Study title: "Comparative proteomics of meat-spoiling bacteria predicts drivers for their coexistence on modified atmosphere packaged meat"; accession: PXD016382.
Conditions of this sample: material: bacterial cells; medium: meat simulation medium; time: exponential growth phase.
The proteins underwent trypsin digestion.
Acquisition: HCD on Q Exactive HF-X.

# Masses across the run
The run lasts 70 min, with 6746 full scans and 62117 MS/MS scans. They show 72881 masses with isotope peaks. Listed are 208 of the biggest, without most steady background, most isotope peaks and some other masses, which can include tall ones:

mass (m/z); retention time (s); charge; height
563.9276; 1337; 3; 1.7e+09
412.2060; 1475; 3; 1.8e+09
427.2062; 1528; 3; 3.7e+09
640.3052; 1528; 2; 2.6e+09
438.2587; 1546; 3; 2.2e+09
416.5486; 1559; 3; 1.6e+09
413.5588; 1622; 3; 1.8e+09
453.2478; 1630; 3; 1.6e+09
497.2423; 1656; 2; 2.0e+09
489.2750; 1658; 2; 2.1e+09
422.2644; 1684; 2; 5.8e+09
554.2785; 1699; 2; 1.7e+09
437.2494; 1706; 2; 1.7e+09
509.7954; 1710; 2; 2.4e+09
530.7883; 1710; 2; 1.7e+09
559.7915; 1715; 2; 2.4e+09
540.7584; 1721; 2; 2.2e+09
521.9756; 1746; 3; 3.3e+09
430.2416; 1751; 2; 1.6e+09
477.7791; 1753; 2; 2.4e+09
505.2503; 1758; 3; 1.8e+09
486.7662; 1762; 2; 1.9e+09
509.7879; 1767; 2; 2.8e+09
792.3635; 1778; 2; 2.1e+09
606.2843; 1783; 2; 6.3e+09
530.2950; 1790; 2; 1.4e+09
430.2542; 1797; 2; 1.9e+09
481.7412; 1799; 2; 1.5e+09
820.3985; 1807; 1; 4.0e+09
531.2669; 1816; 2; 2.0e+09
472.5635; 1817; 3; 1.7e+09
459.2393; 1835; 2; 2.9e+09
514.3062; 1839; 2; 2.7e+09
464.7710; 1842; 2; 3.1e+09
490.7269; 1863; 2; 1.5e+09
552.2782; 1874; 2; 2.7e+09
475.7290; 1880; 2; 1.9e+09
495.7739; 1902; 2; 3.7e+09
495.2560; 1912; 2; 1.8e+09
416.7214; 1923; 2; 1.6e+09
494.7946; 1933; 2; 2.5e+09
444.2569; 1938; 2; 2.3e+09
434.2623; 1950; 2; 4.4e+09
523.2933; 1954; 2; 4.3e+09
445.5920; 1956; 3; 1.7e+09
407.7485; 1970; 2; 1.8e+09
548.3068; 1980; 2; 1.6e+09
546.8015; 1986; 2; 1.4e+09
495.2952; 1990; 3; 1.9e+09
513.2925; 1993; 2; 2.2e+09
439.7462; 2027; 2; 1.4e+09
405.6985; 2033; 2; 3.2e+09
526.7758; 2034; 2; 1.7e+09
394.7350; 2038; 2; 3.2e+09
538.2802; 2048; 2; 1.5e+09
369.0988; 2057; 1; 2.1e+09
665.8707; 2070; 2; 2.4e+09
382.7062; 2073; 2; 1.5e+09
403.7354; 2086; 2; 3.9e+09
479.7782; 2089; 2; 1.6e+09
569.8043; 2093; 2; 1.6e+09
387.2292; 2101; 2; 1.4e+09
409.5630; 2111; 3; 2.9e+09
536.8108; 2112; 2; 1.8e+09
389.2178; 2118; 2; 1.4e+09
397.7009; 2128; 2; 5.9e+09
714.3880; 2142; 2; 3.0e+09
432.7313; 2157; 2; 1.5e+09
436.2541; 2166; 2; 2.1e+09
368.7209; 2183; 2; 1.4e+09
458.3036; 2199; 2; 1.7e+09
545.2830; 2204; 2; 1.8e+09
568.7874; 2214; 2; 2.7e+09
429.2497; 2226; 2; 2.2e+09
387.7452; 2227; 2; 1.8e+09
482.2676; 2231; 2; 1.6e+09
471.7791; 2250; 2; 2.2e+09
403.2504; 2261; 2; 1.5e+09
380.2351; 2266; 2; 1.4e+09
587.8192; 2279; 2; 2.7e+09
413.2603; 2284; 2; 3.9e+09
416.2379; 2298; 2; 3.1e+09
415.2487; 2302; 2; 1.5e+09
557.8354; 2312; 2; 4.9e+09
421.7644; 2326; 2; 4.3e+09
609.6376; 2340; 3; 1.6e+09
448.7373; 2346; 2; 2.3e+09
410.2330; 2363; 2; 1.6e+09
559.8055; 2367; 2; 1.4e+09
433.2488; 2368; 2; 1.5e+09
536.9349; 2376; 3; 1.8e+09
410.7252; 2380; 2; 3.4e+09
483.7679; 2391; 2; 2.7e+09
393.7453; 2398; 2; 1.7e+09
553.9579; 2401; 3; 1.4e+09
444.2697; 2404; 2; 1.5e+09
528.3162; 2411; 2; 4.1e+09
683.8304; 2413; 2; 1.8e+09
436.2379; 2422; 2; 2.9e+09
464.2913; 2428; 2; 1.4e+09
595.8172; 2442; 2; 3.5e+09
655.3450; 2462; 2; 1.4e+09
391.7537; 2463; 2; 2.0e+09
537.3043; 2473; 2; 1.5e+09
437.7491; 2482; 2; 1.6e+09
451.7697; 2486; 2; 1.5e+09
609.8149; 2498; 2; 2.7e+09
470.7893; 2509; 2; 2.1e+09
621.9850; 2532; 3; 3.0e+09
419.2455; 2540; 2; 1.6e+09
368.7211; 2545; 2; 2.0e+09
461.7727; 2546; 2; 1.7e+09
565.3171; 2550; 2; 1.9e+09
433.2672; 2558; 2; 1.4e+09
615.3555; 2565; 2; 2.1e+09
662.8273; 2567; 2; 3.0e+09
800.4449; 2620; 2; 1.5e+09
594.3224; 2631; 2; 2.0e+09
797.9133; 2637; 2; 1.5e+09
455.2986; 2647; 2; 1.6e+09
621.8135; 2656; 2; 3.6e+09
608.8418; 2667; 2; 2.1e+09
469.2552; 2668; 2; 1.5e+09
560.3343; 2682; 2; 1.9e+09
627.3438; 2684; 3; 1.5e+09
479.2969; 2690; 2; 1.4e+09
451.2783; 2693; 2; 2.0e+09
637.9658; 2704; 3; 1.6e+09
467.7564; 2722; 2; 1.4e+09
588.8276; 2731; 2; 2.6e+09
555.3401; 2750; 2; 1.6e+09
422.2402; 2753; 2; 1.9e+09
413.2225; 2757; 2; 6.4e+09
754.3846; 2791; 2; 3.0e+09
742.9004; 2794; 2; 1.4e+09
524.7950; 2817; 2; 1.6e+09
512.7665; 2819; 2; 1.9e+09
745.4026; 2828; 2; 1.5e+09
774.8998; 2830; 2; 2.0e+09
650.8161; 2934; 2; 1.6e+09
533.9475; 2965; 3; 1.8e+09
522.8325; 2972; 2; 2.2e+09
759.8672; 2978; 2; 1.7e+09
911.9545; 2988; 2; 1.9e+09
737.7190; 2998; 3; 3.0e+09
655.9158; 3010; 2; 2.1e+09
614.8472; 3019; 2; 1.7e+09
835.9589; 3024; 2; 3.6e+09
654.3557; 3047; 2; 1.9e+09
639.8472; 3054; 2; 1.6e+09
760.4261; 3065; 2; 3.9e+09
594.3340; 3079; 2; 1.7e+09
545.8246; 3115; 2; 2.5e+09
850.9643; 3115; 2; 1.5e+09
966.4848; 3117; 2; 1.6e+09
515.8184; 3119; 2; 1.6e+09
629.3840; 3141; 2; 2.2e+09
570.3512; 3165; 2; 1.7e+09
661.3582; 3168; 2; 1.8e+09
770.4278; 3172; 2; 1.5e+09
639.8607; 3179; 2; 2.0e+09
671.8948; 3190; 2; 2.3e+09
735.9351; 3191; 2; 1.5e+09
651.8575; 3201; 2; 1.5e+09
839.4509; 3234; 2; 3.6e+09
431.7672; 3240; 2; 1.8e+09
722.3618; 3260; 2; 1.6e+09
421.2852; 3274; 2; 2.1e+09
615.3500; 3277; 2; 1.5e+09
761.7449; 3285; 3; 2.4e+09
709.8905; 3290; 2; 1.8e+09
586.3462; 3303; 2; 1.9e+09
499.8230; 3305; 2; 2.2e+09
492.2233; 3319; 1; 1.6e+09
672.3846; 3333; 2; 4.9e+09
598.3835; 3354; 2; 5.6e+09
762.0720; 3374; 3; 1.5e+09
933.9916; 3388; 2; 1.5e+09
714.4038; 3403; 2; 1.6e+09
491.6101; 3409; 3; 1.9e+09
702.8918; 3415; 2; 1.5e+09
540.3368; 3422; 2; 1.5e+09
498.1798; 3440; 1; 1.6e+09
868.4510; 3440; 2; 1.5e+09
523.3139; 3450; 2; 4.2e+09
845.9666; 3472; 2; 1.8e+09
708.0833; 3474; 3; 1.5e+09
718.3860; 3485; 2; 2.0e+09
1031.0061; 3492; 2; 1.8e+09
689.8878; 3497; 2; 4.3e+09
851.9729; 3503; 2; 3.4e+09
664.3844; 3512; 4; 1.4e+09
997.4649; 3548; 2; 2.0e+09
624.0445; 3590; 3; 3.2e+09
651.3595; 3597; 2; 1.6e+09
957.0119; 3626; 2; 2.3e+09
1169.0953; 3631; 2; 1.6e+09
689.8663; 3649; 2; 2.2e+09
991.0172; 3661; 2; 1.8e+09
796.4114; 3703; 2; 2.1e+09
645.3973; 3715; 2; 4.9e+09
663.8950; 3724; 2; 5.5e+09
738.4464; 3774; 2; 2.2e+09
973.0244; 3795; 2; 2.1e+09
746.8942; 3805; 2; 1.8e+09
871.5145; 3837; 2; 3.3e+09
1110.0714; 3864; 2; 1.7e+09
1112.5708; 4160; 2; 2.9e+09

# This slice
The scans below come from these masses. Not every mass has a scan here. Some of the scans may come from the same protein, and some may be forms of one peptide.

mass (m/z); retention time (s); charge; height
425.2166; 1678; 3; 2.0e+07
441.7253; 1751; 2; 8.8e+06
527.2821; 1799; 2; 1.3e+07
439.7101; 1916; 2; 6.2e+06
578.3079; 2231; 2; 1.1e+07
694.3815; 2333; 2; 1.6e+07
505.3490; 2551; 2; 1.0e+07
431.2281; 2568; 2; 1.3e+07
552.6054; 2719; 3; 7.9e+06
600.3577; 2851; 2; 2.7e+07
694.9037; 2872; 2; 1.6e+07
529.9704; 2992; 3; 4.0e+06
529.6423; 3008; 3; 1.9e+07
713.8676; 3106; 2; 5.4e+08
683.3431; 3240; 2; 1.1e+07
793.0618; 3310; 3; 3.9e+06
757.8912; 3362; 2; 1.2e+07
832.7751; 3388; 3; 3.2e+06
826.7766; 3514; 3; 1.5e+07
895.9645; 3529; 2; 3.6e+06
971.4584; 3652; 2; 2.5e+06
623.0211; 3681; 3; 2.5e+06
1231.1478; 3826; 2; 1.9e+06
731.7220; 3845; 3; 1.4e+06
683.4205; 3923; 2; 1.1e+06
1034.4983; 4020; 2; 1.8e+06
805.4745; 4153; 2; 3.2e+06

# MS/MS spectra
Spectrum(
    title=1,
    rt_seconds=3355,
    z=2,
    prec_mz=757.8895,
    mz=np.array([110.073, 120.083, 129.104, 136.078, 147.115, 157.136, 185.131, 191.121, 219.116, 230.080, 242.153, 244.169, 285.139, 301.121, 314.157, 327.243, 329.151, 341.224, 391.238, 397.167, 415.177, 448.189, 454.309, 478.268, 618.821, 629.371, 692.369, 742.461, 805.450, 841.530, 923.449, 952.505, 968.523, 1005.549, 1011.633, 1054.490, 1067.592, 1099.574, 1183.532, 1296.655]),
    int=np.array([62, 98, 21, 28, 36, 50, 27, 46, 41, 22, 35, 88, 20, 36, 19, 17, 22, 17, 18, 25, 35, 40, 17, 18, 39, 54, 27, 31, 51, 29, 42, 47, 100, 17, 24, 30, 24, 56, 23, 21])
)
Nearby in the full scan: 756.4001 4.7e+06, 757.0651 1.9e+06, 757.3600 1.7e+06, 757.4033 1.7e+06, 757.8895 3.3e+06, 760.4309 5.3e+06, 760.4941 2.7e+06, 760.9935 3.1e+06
Call: FANDVYLDVSFPK (very high, 99%)
From: UPF0346 protein MX635_11525 (MX635_11525, A0AAW8RDM7)
What each peak is: 120.083 -> imm F; 129.104 -> y1-H2O; 136.078 -> imm Y; 147.115 -> y1; 191.121 -> a2; 219.116 -> b2; 230.080 -> internal ND; 244.169 -> y2; 301.121 -> internal AND; 329.151 -> internal NDV; 391.238 -> y3; 448.189 -> b4; 478.268 -> y4; 692.369 -> y6; 805.450 -> y7; 968.523 -> y8; 1067.592 -> y9; 1296.655 -> y11

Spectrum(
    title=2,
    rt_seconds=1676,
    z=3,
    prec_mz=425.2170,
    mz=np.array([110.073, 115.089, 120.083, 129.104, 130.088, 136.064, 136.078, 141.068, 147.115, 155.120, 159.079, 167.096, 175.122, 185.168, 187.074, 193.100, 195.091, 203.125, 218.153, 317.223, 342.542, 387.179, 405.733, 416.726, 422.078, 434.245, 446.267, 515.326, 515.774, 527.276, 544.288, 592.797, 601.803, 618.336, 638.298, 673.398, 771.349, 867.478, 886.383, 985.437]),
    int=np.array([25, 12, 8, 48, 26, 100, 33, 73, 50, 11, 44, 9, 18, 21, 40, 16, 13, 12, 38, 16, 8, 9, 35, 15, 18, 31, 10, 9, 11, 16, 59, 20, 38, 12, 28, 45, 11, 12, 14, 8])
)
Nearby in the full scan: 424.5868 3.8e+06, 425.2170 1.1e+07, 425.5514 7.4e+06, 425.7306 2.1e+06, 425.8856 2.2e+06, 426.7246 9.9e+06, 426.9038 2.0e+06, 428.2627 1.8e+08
Call: ADGYGHGAVEVAK (very high, 99%)
From: Alanine racemase (CKN69_09010, A0A7Z8CZR9)
What each peak is: 110.073 -> imm H; 129.104 -> y1-H2O; 130.088 -> y1-NH3; 136.078 -> imm Y; 147.115 -> y1; 159.079 -> a2; 167.096 -> internal GH-CO; 187.074 -> b2; 195.091 -> internal GH; 218.153 -> y2; 317.223 -> y3; 405.733 -> y8²⁺; 434.245 -> y9²⁺; 446.267 -> y4; 515.774 -> y10²⁺; 544.288 -> y11²⁺; 592.797 -> y12-H2O²⁺; 601.803 -> y12²⁺; 673.398 -> y7; 867.478 -> y9

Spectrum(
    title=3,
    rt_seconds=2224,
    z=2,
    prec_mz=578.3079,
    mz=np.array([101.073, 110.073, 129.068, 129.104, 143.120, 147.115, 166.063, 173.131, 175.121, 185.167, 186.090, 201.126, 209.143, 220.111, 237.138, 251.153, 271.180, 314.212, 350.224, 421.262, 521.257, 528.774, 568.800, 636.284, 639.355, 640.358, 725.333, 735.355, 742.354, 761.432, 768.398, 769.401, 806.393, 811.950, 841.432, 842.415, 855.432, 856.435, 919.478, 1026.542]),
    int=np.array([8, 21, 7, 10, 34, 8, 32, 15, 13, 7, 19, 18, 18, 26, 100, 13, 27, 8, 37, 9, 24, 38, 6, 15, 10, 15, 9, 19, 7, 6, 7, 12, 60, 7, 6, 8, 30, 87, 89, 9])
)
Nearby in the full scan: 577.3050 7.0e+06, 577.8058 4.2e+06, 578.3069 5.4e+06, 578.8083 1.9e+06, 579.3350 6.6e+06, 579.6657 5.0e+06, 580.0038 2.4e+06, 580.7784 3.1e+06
Call: VHLAVDTGMGR (very high, 99%)
From: Alanine racemase (CKN69_09010, A0A7Z8CZR9)
What each peak is: 110.073 -> imm H; 175.121 -> y1; 209.143 -> a2; 237.138 -> b2; 251.153 -> internal HL; 350.224 -> b3; 421.262 -> b4; 521.257 -> y5; 528.774 -> y10²⁺; 636.284 -> y6; 735.355 -> y7; 806.393 -> y8; 919.478 -> y9
Another precursor seems to contribute: GAGISETYTVR, charge 2, m/z 577.30; its peaks: 129.068 -> b2; 186.090 -> b3; 639.355 -> y5; 768.398 -> y6; 855.432 -> y7

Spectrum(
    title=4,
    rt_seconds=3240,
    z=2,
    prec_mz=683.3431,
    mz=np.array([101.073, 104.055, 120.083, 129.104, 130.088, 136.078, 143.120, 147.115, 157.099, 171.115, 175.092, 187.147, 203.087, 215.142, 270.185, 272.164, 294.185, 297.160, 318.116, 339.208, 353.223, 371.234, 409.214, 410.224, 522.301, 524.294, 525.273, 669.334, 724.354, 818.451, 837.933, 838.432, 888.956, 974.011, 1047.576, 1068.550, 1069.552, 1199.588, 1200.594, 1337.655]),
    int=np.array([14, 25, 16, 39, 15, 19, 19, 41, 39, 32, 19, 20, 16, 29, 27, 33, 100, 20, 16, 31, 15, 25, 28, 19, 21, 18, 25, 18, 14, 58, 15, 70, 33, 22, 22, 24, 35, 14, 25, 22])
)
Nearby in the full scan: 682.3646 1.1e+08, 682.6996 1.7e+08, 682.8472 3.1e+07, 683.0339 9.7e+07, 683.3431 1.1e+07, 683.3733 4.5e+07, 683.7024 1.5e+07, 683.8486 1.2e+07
Call: LGDDC[Carbamidomethyl]ELFAVVK (low, 60%)
From: Alanine racemase (CKN69_09010, A0A7Z8CZR9), if the peptide is right
What each peak is: 120.083 -> imm F; 130.088 -> y1-NH3; 143.120 -> a2; 147.115 -> y1; 171.115 -> b2

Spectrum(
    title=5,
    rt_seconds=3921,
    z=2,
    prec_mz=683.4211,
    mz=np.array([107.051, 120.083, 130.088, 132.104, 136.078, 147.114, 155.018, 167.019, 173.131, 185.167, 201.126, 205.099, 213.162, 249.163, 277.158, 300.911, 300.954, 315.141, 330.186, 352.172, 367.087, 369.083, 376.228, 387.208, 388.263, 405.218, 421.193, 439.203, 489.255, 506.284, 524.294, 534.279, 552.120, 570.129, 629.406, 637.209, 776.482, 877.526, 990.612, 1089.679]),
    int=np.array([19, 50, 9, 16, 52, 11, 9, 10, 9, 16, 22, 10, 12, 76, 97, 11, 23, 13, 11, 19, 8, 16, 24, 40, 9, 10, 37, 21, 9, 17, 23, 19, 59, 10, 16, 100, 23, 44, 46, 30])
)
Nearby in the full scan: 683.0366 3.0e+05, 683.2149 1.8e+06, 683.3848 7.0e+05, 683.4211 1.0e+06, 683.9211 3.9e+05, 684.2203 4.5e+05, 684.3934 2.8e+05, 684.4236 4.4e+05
Call: YLVLTFLQQLK (very high, 99%)
From: Tyrosine recombinase XerD (xerD, A0A2R8A146)
What each peak is: 120.083 -> imm F; 130.088 -> y1-NH3; 136.078 -> imm Y; 147.114 -> y1; 185.167 -> internal LV-CO; 213.162 -> internal LV; 249.163 -> a2; 277.158 -> b2; 376.228 -> b3; 388.263 -> y3; 629.406 -> y5; 776.482 -> y6; 877.526 -> y7; 990.612 -> y8; 1089.679 -> y9

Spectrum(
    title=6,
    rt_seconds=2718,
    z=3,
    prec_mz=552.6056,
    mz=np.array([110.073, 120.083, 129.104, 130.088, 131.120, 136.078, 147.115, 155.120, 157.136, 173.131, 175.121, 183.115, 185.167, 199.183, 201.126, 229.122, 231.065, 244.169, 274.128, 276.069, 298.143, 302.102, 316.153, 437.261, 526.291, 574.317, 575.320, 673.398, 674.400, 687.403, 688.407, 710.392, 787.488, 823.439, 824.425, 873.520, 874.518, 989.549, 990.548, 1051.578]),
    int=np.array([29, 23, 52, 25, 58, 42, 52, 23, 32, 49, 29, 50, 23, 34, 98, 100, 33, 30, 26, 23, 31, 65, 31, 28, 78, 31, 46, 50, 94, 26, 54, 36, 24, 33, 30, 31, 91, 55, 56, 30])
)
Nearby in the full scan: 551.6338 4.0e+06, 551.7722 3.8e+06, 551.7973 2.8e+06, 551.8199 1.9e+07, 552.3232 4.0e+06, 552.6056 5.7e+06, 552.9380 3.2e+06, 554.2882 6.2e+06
Call: LC[Carbamidomethyl]DTDPMLHIDTPK (high, 90%)
From: Tyrosine recombinase XerD (xerD, A0A2R8A146)
What each peak is: 110.073 -> imm H; 129.104 -> y1-H2O; 130.088 -> y1-NH3; 147.115 -> y1; 244.169 -> y2; 274.128 -> b2; 526.291 -> y9²⁺; 710.392 -> y6; 1051.578 -> y9

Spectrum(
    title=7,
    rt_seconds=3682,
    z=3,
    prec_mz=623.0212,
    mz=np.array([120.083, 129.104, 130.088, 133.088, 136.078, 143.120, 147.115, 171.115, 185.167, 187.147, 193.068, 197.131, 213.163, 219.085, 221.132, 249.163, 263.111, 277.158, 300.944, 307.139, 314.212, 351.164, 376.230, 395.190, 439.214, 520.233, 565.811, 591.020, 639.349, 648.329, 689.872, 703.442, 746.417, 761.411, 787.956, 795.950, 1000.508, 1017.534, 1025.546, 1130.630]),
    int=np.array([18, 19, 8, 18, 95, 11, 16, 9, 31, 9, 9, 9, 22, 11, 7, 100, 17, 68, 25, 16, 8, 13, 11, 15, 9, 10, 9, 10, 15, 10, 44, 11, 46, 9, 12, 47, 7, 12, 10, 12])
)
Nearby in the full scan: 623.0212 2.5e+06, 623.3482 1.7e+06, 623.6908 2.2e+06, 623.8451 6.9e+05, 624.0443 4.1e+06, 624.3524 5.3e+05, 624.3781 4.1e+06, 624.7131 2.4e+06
Relative to scan 5, this peptide measures about 501.21 Da heavier. Shared peaks include scan 5's b2, b3 and y1. Moved by the same mass: that scan's y5 to 1130.630 (y9 here).
Call: YLVLTFLQQLKDEEK (very high, 99%)
From: Tyrosine recombinase XerD (xerD, A0A2R8A146)
What each peak is: 120.083 -> imm F; 129.104 -> y1-H2O; 130.088 -> y1-NH3; 136.078 -> imm Y; 147.115 -> y1; 185.167 -> internal LV-CO; 213.163 -> internal LV; 249.163 -> a2; 277.158 -> b2; 314.212 -> internal VLT; 376.230 -> b3; 520.233 -> y4; 565.811 -> y9²⁺; 639.349 -> y10²⁺; 648.329 -> y5; 689.872 -> y11²⁺; 746.417 -> y12²⁺; 761.411 -> y6; 795.950 -> y13²⁺; 1000.508 -> y8-NH3; 1017.534 -> y8; 1130.630 -> y9

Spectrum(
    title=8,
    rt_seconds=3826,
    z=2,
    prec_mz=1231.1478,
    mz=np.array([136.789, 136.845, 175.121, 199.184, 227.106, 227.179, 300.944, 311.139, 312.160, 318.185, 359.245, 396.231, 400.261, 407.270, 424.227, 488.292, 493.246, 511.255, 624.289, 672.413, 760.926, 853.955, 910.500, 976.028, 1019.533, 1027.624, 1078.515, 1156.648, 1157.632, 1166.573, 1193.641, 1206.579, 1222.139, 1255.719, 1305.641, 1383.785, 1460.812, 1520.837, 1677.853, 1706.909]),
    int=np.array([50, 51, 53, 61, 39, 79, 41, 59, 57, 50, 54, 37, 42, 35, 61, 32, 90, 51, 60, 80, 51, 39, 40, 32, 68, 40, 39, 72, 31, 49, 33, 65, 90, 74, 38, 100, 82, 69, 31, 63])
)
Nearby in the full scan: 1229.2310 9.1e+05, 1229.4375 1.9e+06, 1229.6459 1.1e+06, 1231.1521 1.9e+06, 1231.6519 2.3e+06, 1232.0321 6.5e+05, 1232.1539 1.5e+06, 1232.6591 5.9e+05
Call: [Gln->pyro-Glu]-QAQISMLGEHQVENAAVALEALR (very high, 99%)
From: Dihydrofolate synthase/folylpolyglutamate synthase (CKN69_11890, A0A7Z8CY65)
What each peak is: 175.121 -> y1; 311.139 -> b3; 359.245 -> y3; 396.231 -> a4; 424.227 -> b4; 488.292 -> y4; 493.246 -> b5-H2O; 511.255 -> b5; 624.289 -> b6-H2O; 672.413 -> y6; 760.926 -> y14²⁺; 853.955 -> y16²⁺; 910.500 -> y17²⁺; 976.028 -> y18²⁺; 1019.533 -> y19²⁺; 1078.515 -> b10; 1156.648 -> y11; 1206.579 -> b11; 1222.139 -> precursor-H2O²⁺; 1255.719 -> y12; 1305.641 -> b12; 1383.785 -> y13; 1520.837 -> y14; 1706.909 -> y16

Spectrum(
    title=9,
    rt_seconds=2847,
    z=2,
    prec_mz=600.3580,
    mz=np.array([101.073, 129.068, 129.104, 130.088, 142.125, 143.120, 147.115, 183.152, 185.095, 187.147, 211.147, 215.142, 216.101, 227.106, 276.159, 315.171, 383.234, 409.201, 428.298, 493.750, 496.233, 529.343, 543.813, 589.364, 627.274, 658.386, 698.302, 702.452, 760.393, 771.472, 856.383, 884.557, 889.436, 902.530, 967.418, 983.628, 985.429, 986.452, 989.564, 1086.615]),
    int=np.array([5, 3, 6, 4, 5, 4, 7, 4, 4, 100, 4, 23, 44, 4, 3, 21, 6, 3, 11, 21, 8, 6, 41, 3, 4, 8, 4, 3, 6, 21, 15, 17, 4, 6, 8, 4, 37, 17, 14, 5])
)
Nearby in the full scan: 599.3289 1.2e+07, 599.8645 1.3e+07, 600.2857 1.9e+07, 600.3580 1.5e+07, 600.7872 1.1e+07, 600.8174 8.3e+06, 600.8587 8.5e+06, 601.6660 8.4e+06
Call: IPSEALTVIEK (very high, 99%)
From: a variant or close relative of Dihydrofolate synthase/folylpolyglutamate synthase (CKN69_11890, A0A7Z8CY65)
What each peak is: 129.104 -> y1-H2O; 130.088 -> y1-NH3; 147.115 -> y1; 183.152 -> a2; 211.147 -> b2; 276.159 -> y2; 543.813 -> y10²⁺; 589.364 -> y5; 702.452 -> y6; 902.530 -> y8; 989.564 -> y9; 1086.615 -> y10
Another precursor seems to contribute: TIEGTAMSMMK, charge 2, m/z 600.29; its peaks: 215.142 -> b2; 409.201 -> y3; 496.233 -> y4; 627.274 -> y5; 856.383 -> y8; 985.429 -> y9

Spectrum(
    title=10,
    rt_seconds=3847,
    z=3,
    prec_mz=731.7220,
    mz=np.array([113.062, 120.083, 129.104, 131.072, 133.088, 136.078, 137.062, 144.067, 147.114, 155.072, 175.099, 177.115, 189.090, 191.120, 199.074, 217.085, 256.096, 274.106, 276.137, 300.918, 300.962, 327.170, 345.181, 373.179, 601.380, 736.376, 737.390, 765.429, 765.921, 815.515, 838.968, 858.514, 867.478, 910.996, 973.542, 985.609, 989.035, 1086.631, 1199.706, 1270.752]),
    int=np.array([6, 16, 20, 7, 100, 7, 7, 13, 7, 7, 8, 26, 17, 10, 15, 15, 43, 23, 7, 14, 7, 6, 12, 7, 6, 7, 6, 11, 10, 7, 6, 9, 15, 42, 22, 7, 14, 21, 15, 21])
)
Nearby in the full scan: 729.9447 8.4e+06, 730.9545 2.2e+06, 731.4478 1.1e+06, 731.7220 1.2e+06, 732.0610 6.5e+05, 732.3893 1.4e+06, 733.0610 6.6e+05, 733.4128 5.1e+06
Call: DTGVSGFC[Carbamidomethyl]VALLDEALELRK (very high, 99%)
From: Alanine racemase (CKN69_09010, A0A7Z8CZR9)
What each peak is: 120.083 -> imm F; 129.104 -> y1-H2O; 147.114 -> y1; 189.090 -> a2; 199.074 -> b2-H2O; 217.085 -> b2; 256.096 -> b3-H2O; 274.106 -> b3; 345.181 -> a4; 373.179 -> b4; 765.429 -> y13²⁺; 838.968 -> y14²⁺; 858.514 -> y7; 867.478 -> y15²⁺; 910.996 -> y16²⁺; 973.542 -> y8; 989.035 -> y18²⁺; 1086.631 -> y9; 1199.706 -> y10; 1270.752 -> y11

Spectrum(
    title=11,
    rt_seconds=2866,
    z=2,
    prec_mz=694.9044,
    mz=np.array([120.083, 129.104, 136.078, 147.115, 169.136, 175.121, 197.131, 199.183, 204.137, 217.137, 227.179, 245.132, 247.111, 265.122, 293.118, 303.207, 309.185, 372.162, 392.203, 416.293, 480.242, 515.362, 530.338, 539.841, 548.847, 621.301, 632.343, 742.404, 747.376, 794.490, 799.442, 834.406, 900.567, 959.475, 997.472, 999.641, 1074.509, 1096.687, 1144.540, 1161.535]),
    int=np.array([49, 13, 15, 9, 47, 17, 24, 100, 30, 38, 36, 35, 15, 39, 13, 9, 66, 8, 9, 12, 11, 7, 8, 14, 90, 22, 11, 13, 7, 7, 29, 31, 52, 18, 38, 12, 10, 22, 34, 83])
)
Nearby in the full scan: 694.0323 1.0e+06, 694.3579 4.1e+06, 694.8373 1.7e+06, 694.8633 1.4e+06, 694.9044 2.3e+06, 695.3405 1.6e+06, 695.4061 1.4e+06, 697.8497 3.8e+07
Call: EYPVGTQVVLVGK (very high, 99%)
From: Alanine racemase (CKN69_09010, A0A7Z8CZR9)
What each peak is: 129.104 -> y1-H2O; 136.078 -> imm Y; 147.115 -> y1; 204.137 -> y2; 265.122 -> a2; 293.118 -> b2; 303.207 -> y3; 372.162 -> b3-H2O; 416.293 -> y4; 515.362 -> y5; 539.841 -> y11-H2O²⁺; 548.847 -> y11²⁺; 900.567 -> y9; 999.641 -> y10; 1096.687 -> y11
Another precursor seems to contribute: FPFYSDTEQVR, charge 2, m/z 694.84; its peaks: 175.121 -> y1; 245.132 -> b2; 392.203 -> b3; 632.343 -> y5; 747.376 -> y6; 834.406 -> y7; 997.472 -> y8; 1144.540 -> y9

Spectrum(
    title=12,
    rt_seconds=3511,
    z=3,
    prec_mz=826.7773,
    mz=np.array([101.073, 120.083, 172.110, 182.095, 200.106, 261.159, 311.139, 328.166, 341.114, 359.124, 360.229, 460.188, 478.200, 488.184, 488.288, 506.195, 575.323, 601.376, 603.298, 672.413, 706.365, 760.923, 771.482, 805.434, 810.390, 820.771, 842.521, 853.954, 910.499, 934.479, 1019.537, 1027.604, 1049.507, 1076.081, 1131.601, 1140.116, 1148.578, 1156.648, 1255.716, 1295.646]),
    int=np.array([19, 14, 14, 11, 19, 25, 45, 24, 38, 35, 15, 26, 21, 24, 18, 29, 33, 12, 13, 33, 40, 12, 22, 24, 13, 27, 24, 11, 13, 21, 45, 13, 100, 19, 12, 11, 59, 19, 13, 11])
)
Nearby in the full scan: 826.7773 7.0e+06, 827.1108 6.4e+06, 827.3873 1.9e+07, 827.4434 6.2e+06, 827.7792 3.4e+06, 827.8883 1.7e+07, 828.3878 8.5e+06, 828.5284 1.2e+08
Relative to scan 8, the neutral mass is about 17.03 Da heavier. Recurring here: that scan's y4, y6, y11, y12, y14²⁺, y16²⁺, y17²⁺ and y19²⁺. Moved by the same mass: that scan's b3 to 328.166.
Call: QAQISMLGEHQVENAAVALEALR (very high, 99%)
From: Dihydrofolate synthase/folylpolyglutamate synthase (CKN69_11890, A0A7Z8CY65)
What each peak is: 101.073 -> a1; 172.110 -> a2; 182.095 -> b2-H2O; 200.106 -> b2; 311.139 -> b3-NH3; 328.166 -> b3; 488.288 -> y4; 601.376 -> y5; 603.298 -> b11-H2O²⁺; 672.413 -> y6; 760.923 -> y14²⁺; 771.482 -> y7; 810.390 -> b15-NH3²⁺; 820.771 -> precursor-H2O³⁺; 842.521 -> y8; 853.954 -> y16²⁺; 910.499 -> y17²⁺; 1019.537 -> y19²⁺; 1027.604 -> y10; 1076.081 -> y20²⁺; 1131.601 -> y21-NH3²⁺; 1140.116 -> y21²⁺; 1156.648 -> y11; 1255.716 -> y12
Another precursor seems to contribute: EDNFVDEVMSQVNK, charge 2, m/z 827.39; its peaks: 261.159 -> y2; 359.124 -> b3; 360.229 -> y3; 506.195 -> b4; 575.323 -> y5; 706.365 -> y6; 805.434 -> y7; 934.479 -> y8; 1049.507 -> y9; 1148.578 -> y10; 1295.646 -> y11

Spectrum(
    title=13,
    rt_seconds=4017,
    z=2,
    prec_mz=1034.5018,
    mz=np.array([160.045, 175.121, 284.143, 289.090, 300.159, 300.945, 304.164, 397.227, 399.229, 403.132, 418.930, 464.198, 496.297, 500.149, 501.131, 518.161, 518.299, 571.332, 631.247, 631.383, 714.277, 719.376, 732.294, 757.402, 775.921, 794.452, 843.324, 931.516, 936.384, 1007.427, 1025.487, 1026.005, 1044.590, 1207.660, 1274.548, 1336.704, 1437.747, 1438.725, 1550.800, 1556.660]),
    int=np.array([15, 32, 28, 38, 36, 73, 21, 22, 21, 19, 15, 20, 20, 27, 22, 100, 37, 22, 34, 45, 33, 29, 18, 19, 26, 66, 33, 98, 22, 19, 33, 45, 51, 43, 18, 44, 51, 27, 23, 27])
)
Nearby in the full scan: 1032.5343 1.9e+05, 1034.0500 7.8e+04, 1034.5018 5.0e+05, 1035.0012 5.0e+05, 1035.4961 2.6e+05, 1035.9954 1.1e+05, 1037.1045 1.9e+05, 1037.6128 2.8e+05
Call: [Formyl]-MENDLTEYLHYLTIER (high, 85%)
From: Tyrosine recombinase XerD (xerD, A0A2R8A146)
What each peak is: 160.045 -> b1; 175.121 -> y1; 289.090 -> b2; 304.164 -> y2; 403.132 -> b3; 500.149 -> b4-H2O; 501.131 -> b4-NH3; 518.161 -> b4; 518.299 -> y4; 631.247 -> b5; 631.383 -> y5; 714.277 -> b6-H2O; 719.376 -> y11²⁺; 732.294 -> b6; 775.921 -> y12²⁺; 794.452 -> y6; 843.324 -> b7-H2O; 931.516 -> y7; 1025.487 -> precursor-H2O²⁺; 1044.590 -> y8; 1207.660 -> y9; 1274.548 -> b10; 1336.704 -> y10; 1437.747 -> y11

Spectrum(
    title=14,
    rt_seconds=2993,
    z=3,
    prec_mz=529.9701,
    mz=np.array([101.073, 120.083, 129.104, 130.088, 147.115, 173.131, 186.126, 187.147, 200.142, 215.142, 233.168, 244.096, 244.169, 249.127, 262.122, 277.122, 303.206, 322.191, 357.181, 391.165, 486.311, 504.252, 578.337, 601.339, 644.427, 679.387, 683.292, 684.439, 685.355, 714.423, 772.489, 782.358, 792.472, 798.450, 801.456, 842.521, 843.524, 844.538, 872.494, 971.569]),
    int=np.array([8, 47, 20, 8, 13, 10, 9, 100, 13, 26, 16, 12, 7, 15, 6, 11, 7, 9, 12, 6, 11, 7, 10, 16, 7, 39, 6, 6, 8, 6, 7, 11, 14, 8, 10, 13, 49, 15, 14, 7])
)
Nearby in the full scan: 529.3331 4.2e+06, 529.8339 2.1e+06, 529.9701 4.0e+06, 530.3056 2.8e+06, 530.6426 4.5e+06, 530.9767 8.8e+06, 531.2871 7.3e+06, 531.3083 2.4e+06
Call: IFNELVASLN[Deamidated]NKPK (high, 95%)
From: Alanine racemase (CKN69_09010, A0A7Z8CZR9)
What each peak is: 120.083 -> imm F; 129.104 -> y1-H2O; 130.088 -> y1-NH3; 147.115 -> y1; 233.168 -> a2; 244.169 -> y2; 357.181 -> internal NEL; 391.165 -> internal FNE; 486.311 -> y4; 504.252 -> b4; 601.339 -> y5; 714.423 -> y6; 801.456 -> y7; 872.494 -> y8; 971.569 -> y9

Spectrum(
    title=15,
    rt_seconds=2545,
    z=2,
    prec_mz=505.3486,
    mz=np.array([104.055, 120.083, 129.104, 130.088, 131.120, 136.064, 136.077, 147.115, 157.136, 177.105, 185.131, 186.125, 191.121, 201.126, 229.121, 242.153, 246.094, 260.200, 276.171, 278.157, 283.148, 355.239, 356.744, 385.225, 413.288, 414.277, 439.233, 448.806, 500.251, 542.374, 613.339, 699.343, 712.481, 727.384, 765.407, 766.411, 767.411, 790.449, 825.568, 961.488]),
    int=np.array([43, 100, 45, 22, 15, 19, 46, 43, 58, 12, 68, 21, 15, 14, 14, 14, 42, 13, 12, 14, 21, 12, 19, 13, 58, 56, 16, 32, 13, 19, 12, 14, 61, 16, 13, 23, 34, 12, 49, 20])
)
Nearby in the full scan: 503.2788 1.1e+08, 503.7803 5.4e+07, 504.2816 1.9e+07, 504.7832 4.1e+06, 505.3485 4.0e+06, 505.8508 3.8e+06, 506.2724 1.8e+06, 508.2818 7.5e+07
Call: LALGIKPGLK (very high, 99%)
From: Dihydrofolate synthase/folylpolyglutamate synthase (CKN69_11890, A0A7Z8CY65)
What each peak is: 129.104 -> y1-H2O; 130.088 -> y1-NH3; 147.115 -> y1; 157.136 -> a2; 185.131 -> b2; 242.153 -> internal ALG; 260.200 -> y2; 355.239 -> b4; 356.744 -> y7²⁺; 413.288 -> y8²⁺; 414.277 -> y4; 448.806 -> y9²⁺; 542.374 -> y5; 712.481 -> y7; 825.568 -> y8

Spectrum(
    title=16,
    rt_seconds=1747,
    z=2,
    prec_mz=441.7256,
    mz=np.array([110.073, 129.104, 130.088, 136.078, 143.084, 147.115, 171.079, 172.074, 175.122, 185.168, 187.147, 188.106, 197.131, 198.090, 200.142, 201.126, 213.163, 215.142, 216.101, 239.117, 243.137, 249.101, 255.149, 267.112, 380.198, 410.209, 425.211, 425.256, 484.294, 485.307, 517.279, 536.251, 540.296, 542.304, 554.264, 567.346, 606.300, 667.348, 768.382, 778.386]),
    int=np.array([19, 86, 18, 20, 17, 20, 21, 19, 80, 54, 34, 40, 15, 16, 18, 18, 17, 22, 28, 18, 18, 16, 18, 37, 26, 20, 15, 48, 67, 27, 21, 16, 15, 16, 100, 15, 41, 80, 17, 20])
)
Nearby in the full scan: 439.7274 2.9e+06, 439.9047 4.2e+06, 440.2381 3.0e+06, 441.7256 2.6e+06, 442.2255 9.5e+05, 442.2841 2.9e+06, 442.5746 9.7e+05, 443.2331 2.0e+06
Call: NTIESYR (very high, 99%)
From: Tyrosine recombinase XerD (xerD, A0A2R8A146)
What each peak is: 136.078 -> imm Y; 175.122 -> y1; 188.106 -> a2; 198.090 -> b2-H2O; 216.101 -> b2; 425.211 -> y3; 536.251 -> y4-H2O; 554.264 -> y4; 667.348 -> y5; 768.382 -> y6

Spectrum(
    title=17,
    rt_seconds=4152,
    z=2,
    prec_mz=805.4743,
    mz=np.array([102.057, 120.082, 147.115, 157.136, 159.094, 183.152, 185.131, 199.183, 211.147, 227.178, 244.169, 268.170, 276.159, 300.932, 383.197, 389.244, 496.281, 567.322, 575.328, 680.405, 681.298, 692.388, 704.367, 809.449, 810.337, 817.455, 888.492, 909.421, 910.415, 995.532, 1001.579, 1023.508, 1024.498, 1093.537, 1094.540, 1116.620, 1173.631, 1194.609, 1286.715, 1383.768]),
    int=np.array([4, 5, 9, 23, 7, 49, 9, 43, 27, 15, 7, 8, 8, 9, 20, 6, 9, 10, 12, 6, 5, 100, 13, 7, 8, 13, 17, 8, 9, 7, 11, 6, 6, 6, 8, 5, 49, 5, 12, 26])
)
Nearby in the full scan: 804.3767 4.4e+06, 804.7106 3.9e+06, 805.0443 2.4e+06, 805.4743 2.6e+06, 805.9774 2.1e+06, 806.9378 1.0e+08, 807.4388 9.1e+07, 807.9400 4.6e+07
Call: IIPLGDLAIEWIEK (very high, 99%)
From: Tyrosine recombinase XerD (xerD, A0A2R8A146)
What each peak is: 102.057 -> imm E; 147.115 -> y1; 157.136 -> internal LA-CO; 159.094 -> imm W; 183.152 -> internal IP-CO; 185.131 -> internal LA; 199.183 -> a2; 211.147 -> internal IP; 227.178 -> b2; 268.170 -> internal PLG; 276.159 -> y2; 383.197 -> internal PLGD; 389.244 -> y3; 496.281 -> internal PLGDL; 567.322 -> internal PLGDLA; 575.328 -> y4; 692.388 -> y12²⁺; 704.367 -> y5; 817.455 -> y6; 888.492 -> y7; 1001.579 -> y8; 1173.631 -> y10; 1286.715 -> y11; 1383.768 -> y12

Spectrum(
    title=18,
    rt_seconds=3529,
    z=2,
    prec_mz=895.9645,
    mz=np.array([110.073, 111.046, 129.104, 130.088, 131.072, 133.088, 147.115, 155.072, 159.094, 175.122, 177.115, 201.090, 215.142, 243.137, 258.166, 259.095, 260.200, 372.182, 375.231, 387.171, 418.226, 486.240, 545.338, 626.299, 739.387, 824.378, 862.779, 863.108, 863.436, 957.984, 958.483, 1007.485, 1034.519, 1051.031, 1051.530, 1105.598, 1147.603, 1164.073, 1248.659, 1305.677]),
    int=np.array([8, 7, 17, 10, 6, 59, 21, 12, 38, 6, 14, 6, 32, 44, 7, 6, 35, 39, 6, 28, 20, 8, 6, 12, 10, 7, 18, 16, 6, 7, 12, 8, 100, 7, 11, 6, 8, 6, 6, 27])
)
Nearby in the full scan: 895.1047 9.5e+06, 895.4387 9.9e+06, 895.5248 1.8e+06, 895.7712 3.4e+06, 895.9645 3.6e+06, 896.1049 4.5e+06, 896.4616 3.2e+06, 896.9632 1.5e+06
Call: AEWVGTIPIGYADGWR (high, 90%)
From: Alanine racemase (CKN69_09010, A0A7Z8CZR9)
What each peak is: 159.094 -> imm W; 175.122 -> y1; 201.090 -> b2; 387.171 -> b3; 418.226 -> y3; 486.240 -> b4; 626.299 -> b6-H2O; 739.387 -> b7-H2O; 824.378 -> y7; 1034.519 -> y9; 1147.603 -> y10; 1248.659 -> y11; 1305.677 -> y12

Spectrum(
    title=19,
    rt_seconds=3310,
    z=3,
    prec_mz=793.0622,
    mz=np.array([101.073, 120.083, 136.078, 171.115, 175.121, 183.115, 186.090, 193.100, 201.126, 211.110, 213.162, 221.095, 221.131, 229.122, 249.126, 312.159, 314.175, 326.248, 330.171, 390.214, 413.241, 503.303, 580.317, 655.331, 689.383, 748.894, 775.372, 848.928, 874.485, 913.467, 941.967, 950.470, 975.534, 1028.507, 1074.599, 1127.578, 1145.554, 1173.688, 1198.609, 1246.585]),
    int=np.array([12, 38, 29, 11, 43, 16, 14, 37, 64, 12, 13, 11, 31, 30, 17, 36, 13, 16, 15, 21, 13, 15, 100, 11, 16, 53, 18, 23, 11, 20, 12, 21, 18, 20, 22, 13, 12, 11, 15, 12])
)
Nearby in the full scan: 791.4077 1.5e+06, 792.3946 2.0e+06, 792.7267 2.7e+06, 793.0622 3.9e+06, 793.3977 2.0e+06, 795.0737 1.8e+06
Call: no reliable match

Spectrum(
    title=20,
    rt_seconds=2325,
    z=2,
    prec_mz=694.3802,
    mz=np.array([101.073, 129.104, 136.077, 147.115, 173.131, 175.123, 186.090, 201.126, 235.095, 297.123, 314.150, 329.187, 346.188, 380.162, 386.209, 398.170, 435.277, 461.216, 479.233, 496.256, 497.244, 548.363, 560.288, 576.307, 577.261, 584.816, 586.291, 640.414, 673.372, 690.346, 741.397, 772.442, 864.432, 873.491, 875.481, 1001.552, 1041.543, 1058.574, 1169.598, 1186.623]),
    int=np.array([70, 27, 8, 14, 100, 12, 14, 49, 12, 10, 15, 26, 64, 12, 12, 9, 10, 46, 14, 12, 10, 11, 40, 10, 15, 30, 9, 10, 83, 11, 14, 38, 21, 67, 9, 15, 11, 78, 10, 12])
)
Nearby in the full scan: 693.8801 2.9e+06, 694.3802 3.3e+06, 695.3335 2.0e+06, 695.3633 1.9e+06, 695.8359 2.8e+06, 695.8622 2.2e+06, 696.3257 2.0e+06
Call: SLQGQTVLVDGNR as its M+1 isotope (very high, 99%)
From: Alanine racemase (CKN69_09010, A0A7Z8CZR9)
What each peak is: 101.073 -> imm Q; 173.131 -> a2; 175.123 -> y1; 186.090 -> internal QG; 201.126 -> b2; 314.150 -> internal QGQ; 329.187 -> b3; 346.188 -> y3; 386.209 -> b4; 461.216 -> y4; 496.256 -> b5-H2O; 497.244 -> b5-NH3; 560.288 -> y5; 584.816 -> y11-H2O²⁺; 673.372 -> y6; 772.442 -> y7; 873.491 -> y8; 1001.552 -> y9; 1041.543 -> y10-NH3; 1058.574 -> y10; 1169.598 -> y11-NH3; 1186.623 -> y11

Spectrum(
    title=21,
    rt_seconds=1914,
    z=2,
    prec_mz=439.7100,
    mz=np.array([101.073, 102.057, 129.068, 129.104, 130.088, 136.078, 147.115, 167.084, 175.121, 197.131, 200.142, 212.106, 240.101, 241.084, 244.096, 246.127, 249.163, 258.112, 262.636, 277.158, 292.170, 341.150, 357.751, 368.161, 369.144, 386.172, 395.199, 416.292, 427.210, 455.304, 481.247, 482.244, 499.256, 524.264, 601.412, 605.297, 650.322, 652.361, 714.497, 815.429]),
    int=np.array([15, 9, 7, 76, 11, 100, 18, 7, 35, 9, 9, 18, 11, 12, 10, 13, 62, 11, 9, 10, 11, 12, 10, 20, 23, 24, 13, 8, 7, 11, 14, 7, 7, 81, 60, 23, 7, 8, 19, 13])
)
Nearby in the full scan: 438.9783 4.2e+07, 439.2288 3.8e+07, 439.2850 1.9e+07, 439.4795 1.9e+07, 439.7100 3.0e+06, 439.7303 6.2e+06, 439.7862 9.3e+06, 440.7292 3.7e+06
Call: SWSEVDR (very low, 25%)
From: Tyrosine recombinase XerD (xerD, A0A2R8A146), if the peptide is right
What each peak is: 175.121 -> y1; 246.127 -> a2; 605.297 -> y5

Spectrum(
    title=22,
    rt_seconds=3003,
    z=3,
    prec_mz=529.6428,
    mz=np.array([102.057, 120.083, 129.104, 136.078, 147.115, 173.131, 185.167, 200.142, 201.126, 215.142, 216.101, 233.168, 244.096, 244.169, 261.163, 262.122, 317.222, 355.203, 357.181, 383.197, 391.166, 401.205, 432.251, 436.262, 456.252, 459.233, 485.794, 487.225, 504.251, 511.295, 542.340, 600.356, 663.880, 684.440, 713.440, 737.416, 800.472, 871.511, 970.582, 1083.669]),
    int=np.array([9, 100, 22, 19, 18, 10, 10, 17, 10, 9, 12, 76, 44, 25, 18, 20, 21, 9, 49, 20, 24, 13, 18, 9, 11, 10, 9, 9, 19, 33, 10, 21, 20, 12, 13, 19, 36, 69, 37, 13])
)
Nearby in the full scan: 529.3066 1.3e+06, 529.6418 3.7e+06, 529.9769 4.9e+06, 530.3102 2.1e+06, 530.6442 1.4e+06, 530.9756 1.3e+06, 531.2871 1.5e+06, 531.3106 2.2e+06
Against scan 14, this peptide measures about 0.98 Da lighter. The peaks in common include scan 14's b4, y1 and y2. Moved by the same mass: that scan's y5 to 600.356, y6 to 713.440, y7 to 800.472, y8 to 871.511, y9 to 970.582.
Call: IFNELVASLNNKPK (very high, 99%)
From: Alanine racemase (CKN69_09010, A0A7Z8CZR9)
What each peak is: 102.057 -> imm E; 120.083 -> imm F; 129.104 -> y1-H2O; 147.115 -> y1; 173.131 -> internal SL-CO; 201.126 -> internal SL; 216.101 -> internal NE-CO; 233.168 -> a2; 244.096 -> internal NE; 244.169 -> y2; 261.163 -> b2; 262.122 -> internal FN; 357.181 -> internal NEL; 391.166 -> internal FNE; 436.262 -> y8²⁺; 456.252 -> internal NELV; 485.794 -> y9²⁺; 487.225 -> b4-NH3; 504.251 -> b4; 542.340 -> y10²⁺; 600.356 -> y5; 663.880 -> y12²⁺; 713.440 -> y6; 737.416 -> y13²⁺; 800.472 -> y7; 871.511 -> y8; 970.582 -> y9; 1083.669 -> y10

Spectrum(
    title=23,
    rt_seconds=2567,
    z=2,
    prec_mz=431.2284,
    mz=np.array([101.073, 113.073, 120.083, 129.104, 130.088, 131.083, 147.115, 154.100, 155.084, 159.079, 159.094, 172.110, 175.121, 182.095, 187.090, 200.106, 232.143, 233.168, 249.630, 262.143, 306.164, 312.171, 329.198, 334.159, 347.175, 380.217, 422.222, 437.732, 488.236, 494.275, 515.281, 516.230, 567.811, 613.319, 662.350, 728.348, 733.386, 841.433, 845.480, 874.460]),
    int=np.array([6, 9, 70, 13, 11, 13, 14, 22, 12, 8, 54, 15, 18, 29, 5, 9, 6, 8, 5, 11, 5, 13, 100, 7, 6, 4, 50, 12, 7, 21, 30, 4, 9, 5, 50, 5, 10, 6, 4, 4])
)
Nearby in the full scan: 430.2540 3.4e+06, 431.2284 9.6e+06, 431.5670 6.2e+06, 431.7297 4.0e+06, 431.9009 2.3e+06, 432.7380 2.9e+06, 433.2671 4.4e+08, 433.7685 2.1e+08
Call: QAFWPGR (very high, 99%)
From: Dihydrofolate synthase/folylpolyglutamate synthase (CKN69_11890, A0A7Z8CY65)
What each peak is: 101.073 -> a1; 120.083 -> imm F; 155.084 -> internal PG; 159.094 -> imm W; 172.110 -> a2; 175.121 -> y1; 182.095 -> b2-H2O; 200.106 -> b2; 232.143 -> y2; 249.630 -> y4-NH3²⁺; 306.164 -> internal FW-CO; 312.171 -> y3-NH3; 329.198 -> y3; 334.159 -> internal FW; 347.175 -> b3; 422.222 -> precursor-H2O²⁺; 488.236 -> internal FWPG; 515.281 -> y4; 516.230 -> b4-NH3; 662.350 -> y5; 733.386 -> y6

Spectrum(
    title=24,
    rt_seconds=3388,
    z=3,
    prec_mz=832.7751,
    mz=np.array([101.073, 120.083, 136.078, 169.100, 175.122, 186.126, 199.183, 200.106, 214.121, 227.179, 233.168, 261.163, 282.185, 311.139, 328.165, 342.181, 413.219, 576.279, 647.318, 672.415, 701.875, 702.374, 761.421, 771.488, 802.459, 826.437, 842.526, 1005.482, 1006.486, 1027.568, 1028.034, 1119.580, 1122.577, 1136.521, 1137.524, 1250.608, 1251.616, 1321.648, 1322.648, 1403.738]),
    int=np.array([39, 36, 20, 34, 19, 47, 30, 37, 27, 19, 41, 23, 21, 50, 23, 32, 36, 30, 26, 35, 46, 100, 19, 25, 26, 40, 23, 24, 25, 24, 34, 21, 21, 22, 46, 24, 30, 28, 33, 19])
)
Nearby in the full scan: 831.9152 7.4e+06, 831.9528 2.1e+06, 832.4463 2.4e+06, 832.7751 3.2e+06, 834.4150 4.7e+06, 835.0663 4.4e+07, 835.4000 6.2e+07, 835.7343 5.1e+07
Call: QAQISM[Oxidation]LGEHQ[Deamidated]VENAAVALEALR as its M+1 isotope (very low, 20%) or QAQISM[Oxidation]LGEHQVEN[Deamidated]AAVALEALR as its M+1 isotope (very low, 20%) or QAQISM[Oxidation]LGEHQVENAAVALEALR as its M+2 isotope (very low, 15%)
A deamidated peptide is hard to tell from a heavier isotope of the unmodified one.
From: Dihydrofolate synthase/folylpolyglutamate synthase (CKN69_11890, A0A7Z8CY65), if the peptide is right
What each peak is, assuming the first: 101.073 -> a1; 175.122 -> y1; 200.106 -> b2; 311.139 -> b3-NH3; 328.165 -> b3; 672.415 -> y6; 761.421 -> y14²⁺; 771.488 -> y7; 826.437 -> precursor-H2O³⁺; 842.526 -> y8; 1028.034 -> y19²⁺; 1321.648 -> b12-H2O; 1322.648 -> b12-H2O+i

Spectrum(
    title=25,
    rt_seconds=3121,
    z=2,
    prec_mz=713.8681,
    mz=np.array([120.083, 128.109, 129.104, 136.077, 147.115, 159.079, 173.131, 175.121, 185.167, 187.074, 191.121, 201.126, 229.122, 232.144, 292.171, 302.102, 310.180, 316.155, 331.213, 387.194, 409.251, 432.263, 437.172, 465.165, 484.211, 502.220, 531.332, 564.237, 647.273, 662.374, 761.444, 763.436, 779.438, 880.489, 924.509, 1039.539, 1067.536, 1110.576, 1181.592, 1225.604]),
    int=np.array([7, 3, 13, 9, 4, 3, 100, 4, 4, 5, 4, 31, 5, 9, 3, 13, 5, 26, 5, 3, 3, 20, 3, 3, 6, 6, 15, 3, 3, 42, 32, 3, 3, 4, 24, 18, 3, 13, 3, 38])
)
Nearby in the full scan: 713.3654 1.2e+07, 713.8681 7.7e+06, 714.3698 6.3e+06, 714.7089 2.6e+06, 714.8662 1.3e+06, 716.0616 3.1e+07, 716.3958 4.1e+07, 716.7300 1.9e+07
Call: SIDADYVMVTVGR as its M+1 isotope (high, 90%)
From: Dihydrolipoyl dehydrogenase (lpdA, A0A7Z8G4T7)
What each peak is: 136.077 -> imm Y; 159.079 -> internal DA-CO; 173.131 -> a2; 175.121 -> y1; 187.074 -> internal DA; 201.126 -> b2; 229.122 -> internal ID; 232.144 -> y2; 302.102 -> internal DAD; 316.155 -> b3; 331.213 -> y3; 387.194 -> b4; 432.263 -> y4; 465.165 -> internal DADY; 484.211 -> b5-H2O; 502.220 -> b5; 531.332 -> y5; 647.273 -> b6-H2O; 662.374 -> y6; 761.444 -> y7; 924.509 -> y8; 1039.539 -> y9; 1110.576 -> y10; 1225.604 -> y11

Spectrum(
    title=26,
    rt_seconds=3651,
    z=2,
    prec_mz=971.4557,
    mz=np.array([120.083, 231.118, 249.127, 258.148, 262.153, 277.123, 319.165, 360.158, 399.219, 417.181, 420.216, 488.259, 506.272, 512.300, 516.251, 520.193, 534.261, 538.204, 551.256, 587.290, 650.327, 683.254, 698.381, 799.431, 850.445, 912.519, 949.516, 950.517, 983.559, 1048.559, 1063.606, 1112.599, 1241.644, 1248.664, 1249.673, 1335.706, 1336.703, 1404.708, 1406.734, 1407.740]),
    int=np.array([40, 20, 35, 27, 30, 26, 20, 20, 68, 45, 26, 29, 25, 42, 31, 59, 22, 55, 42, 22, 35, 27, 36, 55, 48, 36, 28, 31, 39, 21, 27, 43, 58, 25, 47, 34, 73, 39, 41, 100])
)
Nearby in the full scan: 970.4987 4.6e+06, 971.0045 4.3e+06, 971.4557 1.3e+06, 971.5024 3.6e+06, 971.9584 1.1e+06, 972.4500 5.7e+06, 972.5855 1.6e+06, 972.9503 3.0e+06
Call: [Acetyl]-M[Oxidation]FNSYEEALTWIHSR (very high, 99%)
From: a variant or close relative of Dihydrofolate synthase/folylpolyglutamate synthase (CKN69_11890, A0A7Z8CY65)
What each peak is: 120.083 -> imm F; 262.153 -> y2; 399.219 -> y3; 512.300 -> y4; 520.193 -> b4-H2O; 538.204 -> b4; 683.254 -> b5-H2O; 698.381 -> y5; 799.431 -> y6; 912.519 -> y7; 983.559 -> y8; 1112.599 -> y9; 1241.644 -> y10; 1404.708 -> y11
Another precursor seems to contribute: EFTGVASGELVSIVMTGDK, charge 2, m/z 970.50; its peaks: 277.123 -> b2; 319.165 -> y3; 420.216 -> y4; 534.261 -> b5; 551.256 -> y5; 650.327 -> y6; 850.445 -> y8; 949.516 -> y9; 1248.664 -> y12; 1335.706 -> y13; 1406.734 -> y14

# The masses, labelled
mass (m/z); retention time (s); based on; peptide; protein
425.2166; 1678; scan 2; ADGYGHGAVEVAK; Alanine racemase (A0A7Z8CZR9)
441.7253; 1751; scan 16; NTIESYR; xerD
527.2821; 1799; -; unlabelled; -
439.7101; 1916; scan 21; SWSEVDR (only a guess); xerD, if the peptide is right
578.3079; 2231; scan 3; VHLAVDTGMGR; Alanine racemase (A0A7Z8CZR9)
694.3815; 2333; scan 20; SLQGQTVLVDGNR as its M+1 isotope; Alanine racemase (A0A7Z8CZR9)
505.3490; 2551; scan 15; LALGIKPGLK; Dihydrofolate synthase/folylpolyglutamate synthase (A0A7Z8CY65)
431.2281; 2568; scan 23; QAFWPGR; Dihydrofolate synthase/folylpolyglutamate synthase (A0A7Z8CY65)
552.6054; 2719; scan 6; LC[Carbamidomethyl]DTDPMLHIDTPK; xerD
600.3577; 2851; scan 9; IPSEALTVIEK; a variant or close relative of Dihydrofolate synthase/folylpolyglutamate synthase (A0A7Z8CY65)
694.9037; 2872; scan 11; EYPVGTQVVLVGK; Alanine racemase (A0A7Z8CZR9)
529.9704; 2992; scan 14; IFNELVASLN[Deamidated]NKPK; Alanine racemase (A0A7Z8CZR9)
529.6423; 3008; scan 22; IFNELVASLNNKPK; Alanine racemase (A0A7Z8CZR9)
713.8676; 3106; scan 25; SIDADYVMVTVGR as its M+1 isotope; lpdA
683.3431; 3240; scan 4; LGDDC[Carbamidomethyl]ELFAVVK (uncertain); Alanine racemase (A0A7Z8CZR9), if the peptide is right
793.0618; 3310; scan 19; unlabelled; -
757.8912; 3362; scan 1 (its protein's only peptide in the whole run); FANDVYLDVSFPK; UPF0346 protein MX635_11525 (A0AAW8RDM7) (rests on one peptide)
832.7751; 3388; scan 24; QAQISM[Oxidation]LGEHQ[Deamidated]VENAAVALEALR as its M+1 isotope (only a guess); Dihydrofolate synthase/folylpolyglutamate synthase (A0A7Z8CY65), if the peptide is right
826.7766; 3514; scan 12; QAQISMLGEHQVENAAVALEALR; Dihydrofolate synthase/folylpolyglutamate synthase (A0A7Z8CY65)
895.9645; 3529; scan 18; AEWVGTIPIGYADGWR; Alanine racemase (A0A7Z8CZR9)
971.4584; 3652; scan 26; [Acetyl]-M[Oxidation]FNSYEEALTWIHSR; a variant or close relative of Dihydrofolate synthase/folylpolyglutamate synthase (A0A7Z8CY65)
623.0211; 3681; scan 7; YLVLTFLQQLKDEEK; xerD
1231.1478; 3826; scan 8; [Gln->pyro-Glu]-QAQISMLGEHQVENAAVALEALR; Dihydrofolate synthase/folylpolyglutamate synthase (A0A7Z8CY65)
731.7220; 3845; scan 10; DTGVSGFC[Carbamidomethyl]VALLDEALELRK; Alanine racemase (A0A7Z8CZR9)
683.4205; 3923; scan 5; YLVLTFLQQLK; xerD
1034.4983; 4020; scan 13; [Formyl]-MENDLTEYLHYLTIER; xerD
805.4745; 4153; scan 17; IIPLGDLAIEWIEK; xerD

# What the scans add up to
- Scans 2, 3, 10, 11, 14, 18, 20 and 22: 7 peptides of Alanine racemase (CKN69_09010, A0A7Z8CZR9). These scans cover residues 41-53, 57-76, 128-138, 186-199, 275-290, 292-304 and 323-335 of its 370 residues. Scan 4 may belong here too.
- Scans 5, 6, 7, 13, 16 and 17: 6 peptides of Tyrosine recombinase XerD (xerD, A0A2R8A146). These scans cover residues 1-16, 21-27, 51-65, 89-102 and 176-189 of its 296 residues. Scan 21 may belong here too.
- Scans 8, 9, 12, 15, 23 and 26: 5 peptides of Dihydrofolate synthase/folylpolyglutamate synthase (CKN69_11890, A0A7Z8CY65) or of its close relatives. Scan 24 may belong here too.